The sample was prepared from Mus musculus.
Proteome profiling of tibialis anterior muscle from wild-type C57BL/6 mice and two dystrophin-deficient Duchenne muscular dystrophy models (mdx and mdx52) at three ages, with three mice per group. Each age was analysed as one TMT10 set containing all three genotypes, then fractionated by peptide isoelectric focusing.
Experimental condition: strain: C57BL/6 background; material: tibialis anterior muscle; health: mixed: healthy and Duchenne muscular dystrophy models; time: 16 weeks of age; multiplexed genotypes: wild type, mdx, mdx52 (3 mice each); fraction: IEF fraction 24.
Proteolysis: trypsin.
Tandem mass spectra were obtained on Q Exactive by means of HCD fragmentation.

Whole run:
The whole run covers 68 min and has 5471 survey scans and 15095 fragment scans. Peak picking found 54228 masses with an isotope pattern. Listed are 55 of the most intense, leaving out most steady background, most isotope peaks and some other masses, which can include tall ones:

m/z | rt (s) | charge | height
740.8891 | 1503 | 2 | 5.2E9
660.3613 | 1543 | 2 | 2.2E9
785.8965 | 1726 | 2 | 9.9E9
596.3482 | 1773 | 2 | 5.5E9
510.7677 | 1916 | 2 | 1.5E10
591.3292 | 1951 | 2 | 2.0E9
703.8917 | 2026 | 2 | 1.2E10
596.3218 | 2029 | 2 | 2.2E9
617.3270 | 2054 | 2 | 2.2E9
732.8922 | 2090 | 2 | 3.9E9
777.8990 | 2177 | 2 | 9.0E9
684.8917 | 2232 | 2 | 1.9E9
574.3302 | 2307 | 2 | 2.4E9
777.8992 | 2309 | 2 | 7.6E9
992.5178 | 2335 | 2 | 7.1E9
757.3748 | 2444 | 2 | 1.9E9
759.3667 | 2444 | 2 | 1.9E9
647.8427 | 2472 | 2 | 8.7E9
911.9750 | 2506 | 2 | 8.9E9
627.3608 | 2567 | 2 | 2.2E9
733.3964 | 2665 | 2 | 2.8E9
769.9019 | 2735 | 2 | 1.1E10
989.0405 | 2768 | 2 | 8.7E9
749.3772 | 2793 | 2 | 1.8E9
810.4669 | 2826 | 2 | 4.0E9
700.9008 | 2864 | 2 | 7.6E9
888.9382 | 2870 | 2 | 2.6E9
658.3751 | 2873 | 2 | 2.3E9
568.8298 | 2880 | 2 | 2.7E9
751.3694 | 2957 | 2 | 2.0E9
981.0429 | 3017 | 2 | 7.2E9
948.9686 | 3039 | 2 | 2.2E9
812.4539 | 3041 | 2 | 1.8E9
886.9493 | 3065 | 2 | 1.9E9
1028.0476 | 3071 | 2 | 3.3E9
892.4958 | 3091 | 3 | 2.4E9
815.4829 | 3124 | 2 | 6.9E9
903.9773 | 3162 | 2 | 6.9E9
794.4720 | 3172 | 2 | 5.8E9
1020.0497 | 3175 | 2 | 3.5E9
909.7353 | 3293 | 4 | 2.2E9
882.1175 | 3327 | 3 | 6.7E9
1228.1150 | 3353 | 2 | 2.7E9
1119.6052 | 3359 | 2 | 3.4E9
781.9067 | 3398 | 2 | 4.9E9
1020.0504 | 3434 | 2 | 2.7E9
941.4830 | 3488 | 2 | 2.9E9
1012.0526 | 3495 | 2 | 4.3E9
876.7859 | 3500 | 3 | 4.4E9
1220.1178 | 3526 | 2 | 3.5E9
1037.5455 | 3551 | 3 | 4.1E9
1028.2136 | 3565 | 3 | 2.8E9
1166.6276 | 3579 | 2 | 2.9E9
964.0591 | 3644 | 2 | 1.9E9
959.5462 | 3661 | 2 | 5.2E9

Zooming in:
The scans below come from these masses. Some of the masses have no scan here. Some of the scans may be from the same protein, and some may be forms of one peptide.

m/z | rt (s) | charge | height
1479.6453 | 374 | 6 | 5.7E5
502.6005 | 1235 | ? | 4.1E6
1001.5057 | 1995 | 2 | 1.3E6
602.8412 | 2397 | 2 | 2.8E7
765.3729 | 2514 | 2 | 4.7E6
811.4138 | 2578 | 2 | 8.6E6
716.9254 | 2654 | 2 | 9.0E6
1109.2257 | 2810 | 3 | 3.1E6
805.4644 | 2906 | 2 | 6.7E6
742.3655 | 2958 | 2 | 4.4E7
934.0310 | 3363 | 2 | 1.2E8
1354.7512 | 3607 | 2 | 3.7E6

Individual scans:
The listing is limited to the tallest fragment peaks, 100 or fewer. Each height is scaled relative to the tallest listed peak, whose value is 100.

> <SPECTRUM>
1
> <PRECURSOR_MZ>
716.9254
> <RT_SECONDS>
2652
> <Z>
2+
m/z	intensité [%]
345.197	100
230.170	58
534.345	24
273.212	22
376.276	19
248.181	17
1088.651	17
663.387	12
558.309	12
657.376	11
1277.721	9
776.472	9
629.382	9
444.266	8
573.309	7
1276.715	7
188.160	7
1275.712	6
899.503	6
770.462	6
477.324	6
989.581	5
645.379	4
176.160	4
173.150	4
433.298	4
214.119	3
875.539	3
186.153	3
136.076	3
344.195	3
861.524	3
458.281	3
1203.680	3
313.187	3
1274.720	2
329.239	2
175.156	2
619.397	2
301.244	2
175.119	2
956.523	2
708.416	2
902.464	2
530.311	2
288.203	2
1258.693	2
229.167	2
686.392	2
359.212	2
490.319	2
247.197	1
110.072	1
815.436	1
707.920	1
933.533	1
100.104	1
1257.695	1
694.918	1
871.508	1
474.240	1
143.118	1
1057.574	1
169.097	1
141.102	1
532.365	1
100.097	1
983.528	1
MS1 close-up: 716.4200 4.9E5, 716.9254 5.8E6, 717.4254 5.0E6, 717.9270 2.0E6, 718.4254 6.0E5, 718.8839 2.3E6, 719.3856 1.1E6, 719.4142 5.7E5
Possible sequences:
#1 [TMT6plex]-DVNVIEGTK[TMT6plex] (prob. 99%)
Marked peaks:
y1 +K[TMT6plex] 376.276
y2 +T 477.324
y3 +G 534.345
y4 +E 663.387
y5 +I 776.472
y6 +V 875.539
y7 +N 989.581
y8 +V 1088.651
b1 +[TMT6plex]-D 345.197
b2 +V 444.266
b3 +N 558.309
b4 +V 657.376
b5 +I 770.462
b6 +E 899.503
b7 +G 956.523
b8 +T 1057.574
y4-H2O 645.379
a3 530.311
a4 629.382
a6 871.508
p-H2O++ 707.920
p-NH3++ 708.416
int VN 214.119
int VNV 313.187
cleaved tag 230.170

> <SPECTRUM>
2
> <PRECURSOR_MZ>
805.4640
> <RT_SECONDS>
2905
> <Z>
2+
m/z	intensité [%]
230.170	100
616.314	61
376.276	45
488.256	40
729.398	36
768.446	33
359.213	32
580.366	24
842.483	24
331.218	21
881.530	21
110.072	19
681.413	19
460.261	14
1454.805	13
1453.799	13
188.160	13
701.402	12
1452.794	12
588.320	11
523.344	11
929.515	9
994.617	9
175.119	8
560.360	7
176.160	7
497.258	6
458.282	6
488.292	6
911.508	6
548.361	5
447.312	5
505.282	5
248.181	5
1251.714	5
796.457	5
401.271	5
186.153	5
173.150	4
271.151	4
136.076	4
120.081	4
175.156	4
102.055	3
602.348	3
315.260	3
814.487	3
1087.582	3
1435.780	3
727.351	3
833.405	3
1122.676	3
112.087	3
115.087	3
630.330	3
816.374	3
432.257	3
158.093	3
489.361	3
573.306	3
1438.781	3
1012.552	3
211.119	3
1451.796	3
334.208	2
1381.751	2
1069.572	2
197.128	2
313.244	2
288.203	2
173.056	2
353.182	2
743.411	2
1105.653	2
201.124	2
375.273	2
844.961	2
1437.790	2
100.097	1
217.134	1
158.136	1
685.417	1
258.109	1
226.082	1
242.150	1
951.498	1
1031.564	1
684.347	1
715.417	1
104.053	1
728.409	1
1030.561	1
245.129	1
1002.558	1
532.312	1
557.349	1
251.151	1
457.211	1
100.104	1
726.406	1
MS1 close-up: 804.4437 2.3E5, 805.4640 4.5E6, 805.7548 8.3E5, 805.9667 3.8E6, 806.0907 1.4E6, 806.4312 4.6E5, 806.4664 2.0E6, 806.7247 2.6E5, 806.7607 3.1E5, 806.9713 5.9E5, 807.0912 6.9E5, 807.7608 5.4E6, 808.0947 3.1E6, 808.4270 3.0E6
Possible sequences:
#1 [TMT6plex]-EEQLLSTGFK[TMT6plex] (prob. 99%)
Marked peaks:
y1 +K[TMT6plex] 376.276
y2 +F 523.344
y3 +G 580.366
y4 +T 681.413
y5 +S 768.446
y6 +L 881.530
y7 +L 994.617
y8 +Q 1122.676
y9 +E 1251.714
b1 +[TMT6plex]-E 359.213
b2 +E 488.256
b3 +Q 616.314
b4 +L 729.398
b5 +L 842.483
b6 +S 929.515
b7 +T 1030.561
b8 +G 1087.582
y8-NH3 1105.653
b6-H2O 911.508
b7-H2O 1012.552
b8-H2O 1069.572
a1 331.218
a2 460.261
a3 588.320
a4 701.402
a5 814.487
p-H2O++ 796.457
int LS 201.124
int QL 242.150
int EQ 258.109
imm(E) 102.055
imm(F) 120.081
cleaved tag 230.170
b7 isotope 1031.564

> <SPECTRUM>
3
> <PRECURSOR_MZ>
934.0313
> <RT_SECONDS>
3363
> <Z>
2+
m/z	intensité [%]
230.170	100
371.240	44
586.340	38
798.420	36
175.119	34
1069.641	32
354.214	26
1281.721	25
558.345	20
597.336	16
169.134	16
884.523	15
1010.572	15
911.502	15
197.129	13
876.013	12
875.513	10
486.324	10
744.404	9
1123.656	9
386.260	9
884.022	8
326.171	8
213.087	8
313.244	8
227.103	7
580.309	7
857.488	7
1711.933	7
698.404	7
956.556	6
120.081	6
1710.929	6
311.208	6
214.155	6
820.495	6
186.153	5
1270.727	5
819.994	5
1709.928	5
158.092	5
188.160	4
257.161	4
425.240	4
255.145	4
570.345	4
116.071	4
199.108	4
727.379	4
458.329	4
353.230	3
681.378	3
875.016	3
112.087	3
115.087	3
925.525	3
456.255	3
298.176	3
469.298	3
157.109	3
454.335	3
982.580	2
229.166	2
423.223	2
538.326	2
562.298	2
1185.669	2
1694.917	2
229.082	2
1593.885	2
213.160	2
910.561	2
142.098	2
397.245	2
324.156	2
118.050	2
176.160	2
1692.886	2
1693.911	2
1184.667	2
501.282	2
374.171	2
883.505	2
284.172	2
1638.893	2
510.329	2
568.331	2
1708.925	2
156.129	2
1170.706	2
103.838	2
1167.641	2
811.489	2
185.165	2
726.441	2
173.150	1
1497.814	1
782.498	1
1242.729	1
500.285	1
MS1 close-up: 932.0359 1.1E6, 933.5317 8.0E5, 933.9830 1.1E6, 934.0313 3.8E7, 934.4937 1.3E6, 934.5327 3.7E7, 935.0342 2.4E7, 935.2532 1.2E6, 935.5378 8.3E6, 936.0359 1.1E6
Possible sequences:
#1 [TMT6plex]-QK[Succinyl]PDIVLFPEPVR (prob. 90%)
Marked peaks:
y1 +R 175.119
y3 +PV 371.240
y4 +E 500.285
y5 +P 597.336
y6 +F 744.404
y7 +L 857.488
y8 +V 956.556
y9 +I 1069.641
y10 +D 1184.667
y11 +P 1281.721
b2 +[TMT6plex]-QK[Succinyl] 586.340
b4 +PD 798.420
b5 +I 911.502
b6 +V 1010.572
b7 +L 1123.656
b8 +F 1270.727
b11 +PEP 1593.885
y1-H2O 157.109
y1-NH3 158.092
y2-NH3 257.161
y3-H2O 353.230
y3-NH3 354.214
y5-NH3 580.309
y6-NH3 727.379
y10-NH3 1167.641
b2-H2O 568.331
a2 558.345
a5 883.505
a6 982.580
a8 1242.729
p-NH3++ 925.525
int PV-CO 169.134
int IV-CO 185.165
int PV 197.129
int PE-CO 199.108
int PD 213.087
int IV 213.160
int PE 227.103
int K[Succinyl]P-CO 298.176
int PEP 324.156
int K[Succinyl]P 326.171
int FPE 374.171
int PEPV 423.223
int PDIV 425.240
int PDIVL 538.326
imm(R-NH3) 112.087
imm(F) 120.081
cleaved tag 230.170
y10 isotope 1185.669

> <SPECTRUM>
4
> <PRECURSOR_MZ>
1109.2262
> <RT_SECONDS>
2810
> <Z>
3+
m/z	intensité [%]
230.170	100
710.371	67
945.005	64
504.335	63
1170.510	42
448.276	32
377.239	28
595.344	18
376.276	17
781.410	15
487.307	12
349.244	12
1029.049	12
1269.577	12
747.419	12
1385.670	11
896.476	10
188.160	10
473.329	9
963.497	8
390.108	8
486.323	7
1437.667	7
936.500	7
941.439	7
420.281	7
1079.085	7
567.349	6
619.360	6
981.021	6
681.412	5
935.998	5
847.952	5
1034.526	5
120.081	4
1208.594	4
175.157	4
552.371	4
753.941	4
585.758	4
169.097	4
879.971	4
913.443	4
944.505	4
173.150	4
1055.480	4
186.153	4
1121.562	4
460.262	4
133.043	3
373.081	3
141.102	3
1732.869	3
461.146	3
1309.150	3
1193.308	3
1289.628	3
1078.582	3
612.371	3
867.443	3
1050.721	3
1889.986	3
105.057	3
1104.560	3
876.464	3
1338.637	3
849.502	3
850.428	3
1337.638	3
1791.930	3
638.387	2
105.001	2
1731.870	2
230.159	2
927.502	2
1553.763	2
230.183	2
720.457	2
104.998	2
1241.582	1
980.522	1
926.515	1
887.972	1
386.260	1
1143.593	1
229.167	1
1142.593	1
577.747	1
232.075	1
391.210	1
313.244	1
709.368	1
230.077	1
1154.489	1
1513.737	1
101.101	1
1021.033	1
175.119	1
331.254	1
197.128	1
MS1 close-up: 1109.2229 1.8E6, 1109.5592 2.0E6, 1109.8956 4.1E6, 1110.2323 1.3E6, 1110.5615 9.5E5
Possible sequences:
#1 [TMT6plex]-FAFDAC[Carbamidomethyl]NDVPAPPK[TMT6plex]ESSASEGADQK[TMT6plex] (prob. 99%)
Marked peaks:
y1 +K[TMT6plex] 376.276
y2 +Q 504.335
y3 +D 619.360
y5 +GA 747.419
y6 +E 876.464
y7 +S 963.497
y8 +A 1034.526
y9 +S 1121.562
y10 +S 1208.594
y11 +E 1337.638
y12++ +K[TMT6plex] 847.952
y13++ +P 896.476
y14++ +P 945.005
y15++ +A 980.522
y16++ +P 1029.049
y17++ +V 1078.582
b1 +[TMT6plex]-F 377.239
b2 +A 448.276
b3 +F 595.344
b4 +D 710.371
b5 +A 781.410
b6 +C[Carbamidomethyl] 941.439
b7 +N 1055.480
b8 +D 1170.510
b9 +V 1269.577
b11 +PA 1437.667
y2-H2O 486.323
y2-NH3 487.307
y13-NH3++ 887.972
y14-H2O++ 935.998
y14-NH3++ 936.500
a1 349.244
a2 420.281
a3 567.349
a6 913.443
a9 1241.582
int PA-CO 141.102
int PA 169.097
int VP 197.128
int ND 230.077
int AC[Carbamidomethyl] 232.075
int C[Carbamidomethyl]ND 390.108
int DAC[Carbamidomethyl]N 461.146
int PPK[TMT6plex] 552.371
int PPK[TMT6plex]E 681.412
int PAPPK[TMT6plex] 720.457
int PAPPK[TMT6plex]E 849.502
imm(F) 120.081
imm(C(cam)) 133.043
cleaved tag 230.170
y17++ isotope 1079.085
y11 isotope 1338.637

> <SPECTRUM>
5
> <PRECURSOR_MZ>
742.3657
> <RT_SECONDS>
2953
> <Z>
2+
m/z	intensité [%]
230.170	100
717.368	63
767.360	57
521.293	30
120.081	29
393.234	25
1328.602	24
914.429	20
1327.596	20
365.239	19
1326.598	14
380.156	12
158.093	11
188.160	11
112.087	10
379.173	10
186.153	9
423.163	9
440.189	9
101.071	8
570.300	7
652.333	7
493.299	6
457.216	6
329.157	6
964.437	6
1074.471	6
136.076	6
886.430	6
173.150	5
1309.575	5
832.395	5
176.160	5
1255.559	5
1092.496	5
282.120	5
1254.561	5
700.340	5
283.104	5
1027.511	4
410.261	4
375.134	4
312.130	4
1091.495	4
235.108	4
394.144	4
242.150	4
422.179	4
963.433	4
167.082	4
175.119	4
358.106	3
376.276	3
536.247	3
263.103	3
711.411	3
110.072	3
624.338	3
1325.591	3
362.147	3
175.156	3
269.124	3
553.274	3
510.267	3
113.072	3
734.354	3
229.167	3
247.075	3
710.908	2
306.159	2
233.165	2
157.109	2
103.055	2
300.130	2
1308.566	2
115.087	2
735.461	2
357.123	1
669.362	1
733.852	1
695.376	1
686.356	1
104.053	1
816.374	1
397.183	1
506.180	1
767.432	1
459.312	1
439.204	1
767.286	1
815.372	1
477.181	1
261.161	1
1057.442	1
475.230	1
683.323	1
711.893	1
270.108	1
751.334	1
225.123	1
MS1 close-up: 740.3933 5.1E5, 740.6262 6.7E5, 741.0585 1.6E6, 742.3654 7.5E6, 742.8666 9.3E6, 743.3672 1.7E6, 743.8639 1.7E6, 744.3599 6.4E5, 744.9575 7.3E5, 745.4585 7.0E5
Possible sequences:
#1 [TMT6plex]-YQMDFLQD[Dehydrated]GR (prob. 85%)
Marked peaks:
y1 +R 175.119
y3 +D[Dehydrated]G 329.157
y4 +Q 457.216
y5 +L 570.300
y6 +F 717.368
y7 +D 832.395
y8 +M 963.433
y9 +Q 1091.495
b1 +[TMT6plex]-Y 393.234
b2 +Q 521.293
b3 +M 652.333
b4 +D 767.360
b5 +F 914.429
b6 +L 1027.511
y1-H2O 157.109
y1-NH3 158.093
y3-NH3 312.130
y4-H2O 439.204
y4-NH3 440.189
y5-NH3 553.274
y6-NH3 700.340
y7-NH3 815.372
y9-NH3 1074.471
a1 365.239
a2 493.299
a3 624.338
a5 886.430
p-NH3++ 733.852
int FL-CO 233.165
int DF-CO 235.108
int LQ 242.150
int MD 247.075
int FL 261.161
int DF 263.103
int QD[Dehydrated]G 283.104
int QMD 375.134
int MDF 394.144
imm(Q) 101.071
imm(M) 104.053
imm(R-NH3) 112.087
imm(F) 120.081
imm(Y) 136.076
cleaved tag 230.170
y9 isotope 1092.496

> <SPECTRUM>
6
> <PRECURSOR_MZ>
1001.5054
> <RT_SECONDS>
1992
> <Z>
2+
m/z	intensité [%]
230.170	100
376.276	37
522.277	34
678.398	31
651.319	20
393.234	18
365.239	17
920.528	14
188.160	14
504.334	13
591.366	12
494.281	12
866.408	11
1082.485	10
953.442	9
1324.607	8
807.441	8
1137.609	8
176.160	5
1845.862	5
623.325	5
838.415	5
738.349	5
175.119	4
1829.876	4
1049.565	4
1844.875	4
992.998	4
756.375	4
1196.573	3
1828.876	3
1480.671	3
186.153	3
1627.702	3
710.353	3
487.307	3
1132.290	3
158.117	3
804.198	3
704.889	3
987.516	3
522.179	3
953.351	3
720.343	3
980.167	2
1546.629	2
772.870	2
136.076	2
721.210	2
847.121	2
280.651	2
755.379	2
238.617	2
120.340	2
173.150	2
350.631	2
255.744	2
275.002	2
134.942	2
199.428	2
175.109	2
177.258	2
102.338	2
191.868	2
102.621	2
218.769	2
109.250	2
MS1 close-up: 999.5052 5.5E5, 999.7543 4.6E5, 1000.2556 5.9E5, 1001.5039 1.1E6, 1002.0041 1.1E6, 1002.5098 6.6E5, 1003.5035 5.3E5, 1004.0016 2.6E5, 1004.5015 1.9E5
Possible sequences:
#1 [TMT6plex]-YEESQSELESSQK[TMT6plex] (prob. 99%)
Marked peaks:
y1 +K[TMT6plex] 376.276
y2 +Q 504.334
y3 +S 591.366
y4 +S 678.398
y5 +E 807.441
y6 +L 920.528
y7 +E 1049.565
b1 +[TMT6plex]-Y 393.234
b2 +E 522.277
b3 +E 651.319
b4 +S 738.349
b5 +Q 866.408
b6 +S 953.442
b7 +E 1082.485
b9 +LE 1324.607
y2-NH3 487.307
b4-H2O 720.343
b11-H2O 1480.671
a1 365.239
a2 494.281
a3 623.325
a4 710.353
a5 838.415
p-NH3++ 992.998
imm(Y) 136.076
cleaved tag 230.170

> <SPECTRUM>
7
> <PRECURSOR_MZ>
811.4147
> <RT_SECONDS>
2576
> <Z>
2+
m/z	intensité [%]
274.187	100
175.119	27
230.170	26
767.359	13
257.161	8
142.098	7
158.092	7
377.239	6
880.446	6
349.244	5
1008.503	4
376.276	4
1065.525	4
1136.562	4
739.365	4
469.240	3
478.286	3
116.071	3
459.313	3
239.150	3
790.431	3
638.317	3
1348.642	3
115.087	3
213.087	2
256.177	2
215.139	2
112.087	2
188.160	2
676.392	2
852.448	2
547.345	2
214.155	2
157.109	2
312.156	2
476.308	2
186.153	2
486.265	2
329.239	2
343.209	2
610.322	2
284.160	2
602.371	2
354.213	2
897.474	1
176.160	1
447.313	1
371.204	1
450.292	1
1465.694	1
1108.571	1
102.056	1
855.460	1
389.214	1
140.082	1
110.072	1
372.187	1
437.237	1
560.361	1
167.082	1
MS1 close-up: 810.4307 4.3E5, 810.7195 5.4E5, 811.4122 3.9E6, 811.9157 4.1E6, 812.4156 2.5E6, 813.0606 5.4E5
Possible sequences:
#1 [TMT6plex]-FTC[Carbamidomethyl]EIQGAPN[Deamidated]VR (prob. 99%)
Marked peaks:
y1 +R 175.119
y2 +V 274.187
y3 +N[Deamidated] 389.214
y4 +P 486.265
b1 +[TMT6plex]-F 377.239
b2 +T 478.286
b3 +C[Carbamidomethyl] 638.317
b4 +E 767.359
b5 +I 880.446
b6 +Q 1008.503
b7 +G 1065.525
b8 +A 1136.562
b10 +PN[Deamidated] 1348.642
y1-H2O 157.109
y1-NH3 158.092
y2-H2O 256.177
y2-NH3 257.161
y3-H2O 371.204
y3-NH3 372.187
y4-NH3 469.240
a1 349.244
a2 450.292
a3 610.322
a4 739.365
a5 852.448
a8 1108.571
int PN[Deamidated] 213.087
int PN[Deamidated]V 312.156
imm(E) 102.056
imm(R-NH3) 112.087
cleaved tag 230.170

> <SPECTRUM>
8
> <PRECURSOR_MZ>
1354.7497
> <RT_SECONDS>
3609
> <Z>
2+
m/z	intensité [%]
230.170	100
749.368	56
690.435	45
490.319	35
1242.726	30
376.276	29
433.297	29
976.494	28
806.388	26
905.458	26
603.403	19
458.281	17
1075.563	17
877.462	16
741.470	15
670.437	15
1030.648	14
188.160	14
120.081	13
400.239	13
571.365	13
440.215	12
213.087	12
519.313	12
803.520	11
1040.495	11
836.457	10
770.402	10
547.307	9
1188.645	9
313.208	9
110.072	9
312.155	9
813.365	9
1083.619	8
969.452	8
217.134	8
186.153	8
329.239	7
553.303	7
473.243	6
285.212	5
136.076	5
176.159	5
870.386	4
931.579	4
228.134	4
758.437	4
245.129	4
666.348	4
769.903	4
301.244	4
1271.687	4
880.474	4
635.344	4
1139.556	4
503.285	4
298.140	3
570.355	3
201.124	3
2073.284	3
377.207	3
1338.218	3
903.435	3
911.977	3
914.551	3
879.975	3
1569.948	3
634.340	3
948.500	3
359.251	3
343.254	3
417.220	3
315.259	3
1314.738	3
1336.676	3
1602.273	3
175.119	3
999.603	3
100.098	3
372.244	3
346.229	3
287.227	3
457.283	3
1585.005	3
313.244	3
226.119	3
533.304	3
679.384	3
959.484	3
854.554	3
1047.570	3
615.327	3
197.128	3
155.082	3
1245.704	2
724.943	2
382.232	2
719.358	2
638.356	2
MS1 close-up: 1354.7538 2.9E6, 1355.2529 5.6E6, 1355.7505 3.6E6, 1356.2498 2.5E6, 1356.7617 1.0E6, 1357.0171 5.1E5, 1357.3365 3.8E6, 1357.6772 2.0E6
Possible sequences:
#1 [TMT6plex]-M[Oxidation]SFSN[Deamidated]GVAVLTIPDVQISLGGK[TMT6plex] (prob. 95%)
Marked peaks:
y1 +K[TMT6plex] 376.276
y2 +G 433.297
y3 +G 490.319
y4 +L 603.403
y5 +S 690.435
y6 +I 803.520
y7 +Q 931.579
y8 +V 1030.648
y10 +PD 1242.726
y13 +LTI 1569.948
b1 +[TMT6plex]-M[Oxidation] 377.207
b5 813.365
b6 +G 870.386
b7 +V 969.452
b8 +A 1040.495
b9 +V 1139.556
y1-NH3 359.251
y7-NH3 914.551
b2-CH4SO 400.239
b3-CH4SO 547.307
b4-CH4SO 634.340
b5-CH4SO 749.368
b6-CH4SO 806.388
b7-CH4SO 905.458
b8-CH4SO 976.494
b9-CH4SO 1075.563
b10-CH4SO 1188.645
b11-NH3 1336.676
int GVA 228.134
int PDV 312.155
int PDVQ 440.215
imm(F) 120.081
cleaved tag 230.170

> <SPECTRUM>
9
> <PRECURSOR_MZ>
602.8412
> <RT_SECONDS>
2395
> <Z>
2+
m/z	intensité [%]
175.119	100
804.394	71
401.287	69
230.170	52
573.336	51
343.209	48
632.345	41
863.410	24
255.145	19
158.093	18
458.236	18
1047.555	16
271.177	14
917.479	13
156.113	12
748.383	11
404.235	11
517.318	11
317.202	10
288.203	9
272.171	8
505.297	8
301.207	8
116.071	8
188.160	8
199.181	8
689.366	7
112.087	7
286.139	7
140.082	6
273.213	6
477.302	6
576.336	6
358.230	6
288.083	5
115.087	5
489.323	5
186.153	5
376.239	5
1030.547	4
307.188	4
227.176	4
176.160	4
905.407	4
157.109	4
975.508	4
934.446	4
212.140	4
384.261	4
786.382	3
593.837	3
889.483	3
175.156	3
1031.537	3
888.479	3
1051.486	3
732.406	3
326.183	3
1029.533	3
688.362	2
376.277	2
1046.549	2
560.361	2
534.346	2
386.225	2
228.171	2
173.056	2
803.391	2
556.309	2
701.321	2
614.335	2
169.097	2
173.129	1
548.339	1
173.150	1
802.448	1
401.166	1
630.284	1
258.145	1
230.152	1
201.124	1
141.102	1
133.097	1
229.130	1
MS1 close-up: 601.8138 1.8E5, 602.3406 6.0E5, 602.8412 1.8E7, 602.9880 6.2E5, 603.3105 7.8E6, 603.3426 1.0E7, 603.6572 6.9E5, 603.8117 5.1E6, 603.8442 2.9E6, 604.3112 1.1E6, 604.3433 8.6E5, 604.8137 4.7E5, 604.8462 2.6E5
Possible sequences:
#1 [TMT6plex]-SSLDGDIIR (prob. 99%)
Marked peaks:
y1 +R 175.119
y2 +I 288.203
y3 +I 401.287
y5 +GD 573.336
y6 +D 688.362
y8 +SL 888.479
b1 +[TMT6plex]-S 317.202
b2 +S 404.235
b3 +L 517.318
b4 +D 632.345
b5 +G 689.366
b6 +D 804.394
b7 +I 917.479
y1-H2O 157.109
y1-NH3 158.093
y2-NH3 271.177
y3-NH3 384.261
y5-NH3 556.309
b2-H2O 386.225
b4-H2O 614.335
b6-H2O 786.382
a2 376.239
a3 489.323
a7 889.483
p-H2O++ 593.837
int DG 173.056
int SL-CO 173.129
int II-CO 199.181
int SL 201.124
int II 227.176
int LDG 286.139
int DGD 288.083
int LDGD 401.166
imm(R-NH3) 112.087
cleaved tag 230.170

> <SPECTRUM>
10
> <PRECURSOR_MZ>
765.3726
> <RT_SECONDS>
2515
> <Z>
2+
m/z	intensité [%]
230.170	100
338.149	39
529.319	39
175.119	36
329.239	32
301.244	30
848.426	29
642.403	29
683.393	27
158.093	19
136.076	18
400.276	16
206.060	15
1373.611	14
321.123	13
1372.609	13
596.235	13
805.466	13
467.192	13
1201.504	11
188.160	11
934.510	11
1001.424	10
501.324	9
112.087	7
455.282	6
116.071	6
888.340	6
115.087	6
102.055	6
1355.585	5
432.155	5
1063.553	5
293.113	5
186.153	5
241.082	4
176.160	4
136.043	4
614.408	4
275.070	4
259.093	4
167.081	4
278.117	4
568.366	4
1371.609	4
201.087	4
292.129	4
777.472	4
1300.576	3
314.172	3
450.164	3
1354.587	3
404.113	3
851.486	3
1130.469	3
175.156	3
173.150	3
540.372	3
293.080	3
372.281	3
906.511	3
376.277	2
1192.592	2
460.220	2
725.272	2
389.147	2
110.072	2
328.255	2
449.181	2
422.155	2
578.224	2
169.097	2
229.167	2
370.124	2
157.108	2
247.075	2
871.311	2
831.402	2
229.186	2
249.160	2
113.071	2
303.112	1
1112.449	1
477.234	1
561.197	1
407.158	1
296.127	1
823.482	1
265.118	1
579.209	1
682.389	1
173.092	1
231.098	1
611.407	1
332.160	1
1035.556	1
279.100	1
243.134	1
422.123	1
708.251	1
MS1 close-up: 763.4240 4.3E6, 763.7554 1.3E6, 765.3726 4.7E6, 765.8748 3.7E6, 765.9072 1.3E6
Possible sequences:
#1 [TMT6plex]-VAELYEEEM[Dioxidation]R (prob. 90%)
Marked peaks:
y1 +R 175.119
y2 +M[Dioxidation] 338.149
y3 +E 467.192
y4 +E 596.235
y5 +E 725.272
y6 +Y 888.340
y7 +L 1001.424
y8 +E 1130.469
y9 +A 1201.504
b1 +[TMT6plex]-V 329.239
b2 +A 400.276
b3 +E 529.319
b4 +L 642.403
b5 +Y 805.466
b6 +E 934.510
b7 +E 1063.553
b8 +E 1192.592
y1-H2O 157.108
y1-NH3 158.093
y2-NH3 321.123
y3-H2O 449.181
y3-NH3 450.164
y4-H2O 578.224
y4-NH3 579.209
y5-NH3 708.251
y6-NH3 871.311
y8-H2O 1112.449
a1 301.244
a2 372.281
a3 501.324
a4 614.408
a5 777.472
a6 906.511
a7 1035.556
int AE-CO 173.092
int AE 201.087
int EE-CO 231.098
int EE-H2O 241.082
int EL 243.134
int EE 259.093
int YE-CO 265.118
int EM[Dioxidation]-H2O 275.070
int EM[Dioxidation] 293.080
int YE 293.113
int AEL 314.172
int EEM[Dioxidation]-H2O 404.113
int EEM[Dioxidation] 422.123
int YEE 422.155
int AELY 477.234
imm(E) 102.055
imm(R-NH3) 112.087
imm(Y) 136.076
cleaved tag 230.170

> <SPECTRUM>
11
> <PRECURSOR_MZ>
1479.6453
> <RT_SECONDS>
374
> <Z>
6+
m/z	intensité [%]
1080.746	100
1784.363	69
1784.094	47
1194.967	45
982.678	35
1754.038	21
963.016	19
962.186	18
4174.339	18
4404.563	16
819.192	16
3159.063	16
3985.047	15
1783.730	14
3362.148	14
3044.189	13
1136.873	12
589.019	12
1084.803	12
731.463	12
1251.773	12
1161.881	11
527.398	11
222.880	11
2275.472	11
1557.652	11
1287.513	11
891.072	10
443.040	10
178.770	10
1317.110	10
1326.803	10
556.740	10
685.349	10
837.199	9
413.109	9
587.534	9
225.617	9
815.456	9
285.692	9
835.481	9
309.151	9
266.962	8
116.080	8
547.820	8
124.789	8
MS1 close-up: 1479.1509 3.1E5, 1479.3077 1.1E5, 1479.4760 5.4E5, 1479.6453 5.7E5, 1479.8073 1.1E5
Possible sequences: no confident match

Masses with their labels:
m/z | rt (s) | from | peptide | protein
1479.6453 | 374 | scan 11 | unassigned | -
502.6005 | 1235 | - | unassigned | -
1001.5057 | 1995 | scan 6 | [TMT6plex]-YEESQSELESSQK[TMT6plex] | Myh7 (or a close relative)
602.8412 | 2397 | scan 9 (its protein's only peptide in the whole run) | [TMT6plex]-SSLDGDIIR | Lnpep (rests on one peptide)
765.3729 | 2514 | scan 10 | [TMT6plex]-VAELYEEEM[Dioxidation]R | Des
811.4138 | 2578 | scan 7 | [TMT6plex]-FTC[Carbamidomethyl]EIQGAPN[Deamidated]VR | Ttn
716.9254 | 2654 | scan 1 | [TMT6plex]-DVNVIEGTK[TMT6plex] | Ttn
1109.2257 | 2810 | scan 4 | [TMT6plex]-FAFDAC[Carbamidomethyl]NDVPAPPK[TMT6plex]ESSASEGADQK[TMT6plex] | Safb (or a close relative)
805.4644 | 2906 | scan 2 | [TMT6plex]-EEQLLSTGFK[TMT6plex] | Ttn
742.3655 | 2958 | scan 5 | [TMT6plex]-YQMDFLQD[Dehydrated]GR | Ttn
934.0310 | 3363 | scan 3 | [TMT6plex]-QK[Succinyl]PDIVLFPEPVR | Ttn
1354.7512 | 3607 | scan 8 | [TMT6plex]-M[Oxidation]SFSN[Deamidated]GVAVLTIPDVQISLGGK[TMT6plex] | Ttn

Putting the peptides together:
- Scans 1, 2, 3, 5, 7 and 8: 6 peptides of Titin (Ttn, A2ASS6). These scans cover residues 1339-1348, 1845-1857, 2459-2467, 3281-3290, 4363-4374 and 4860-4881 of its 35213 residues.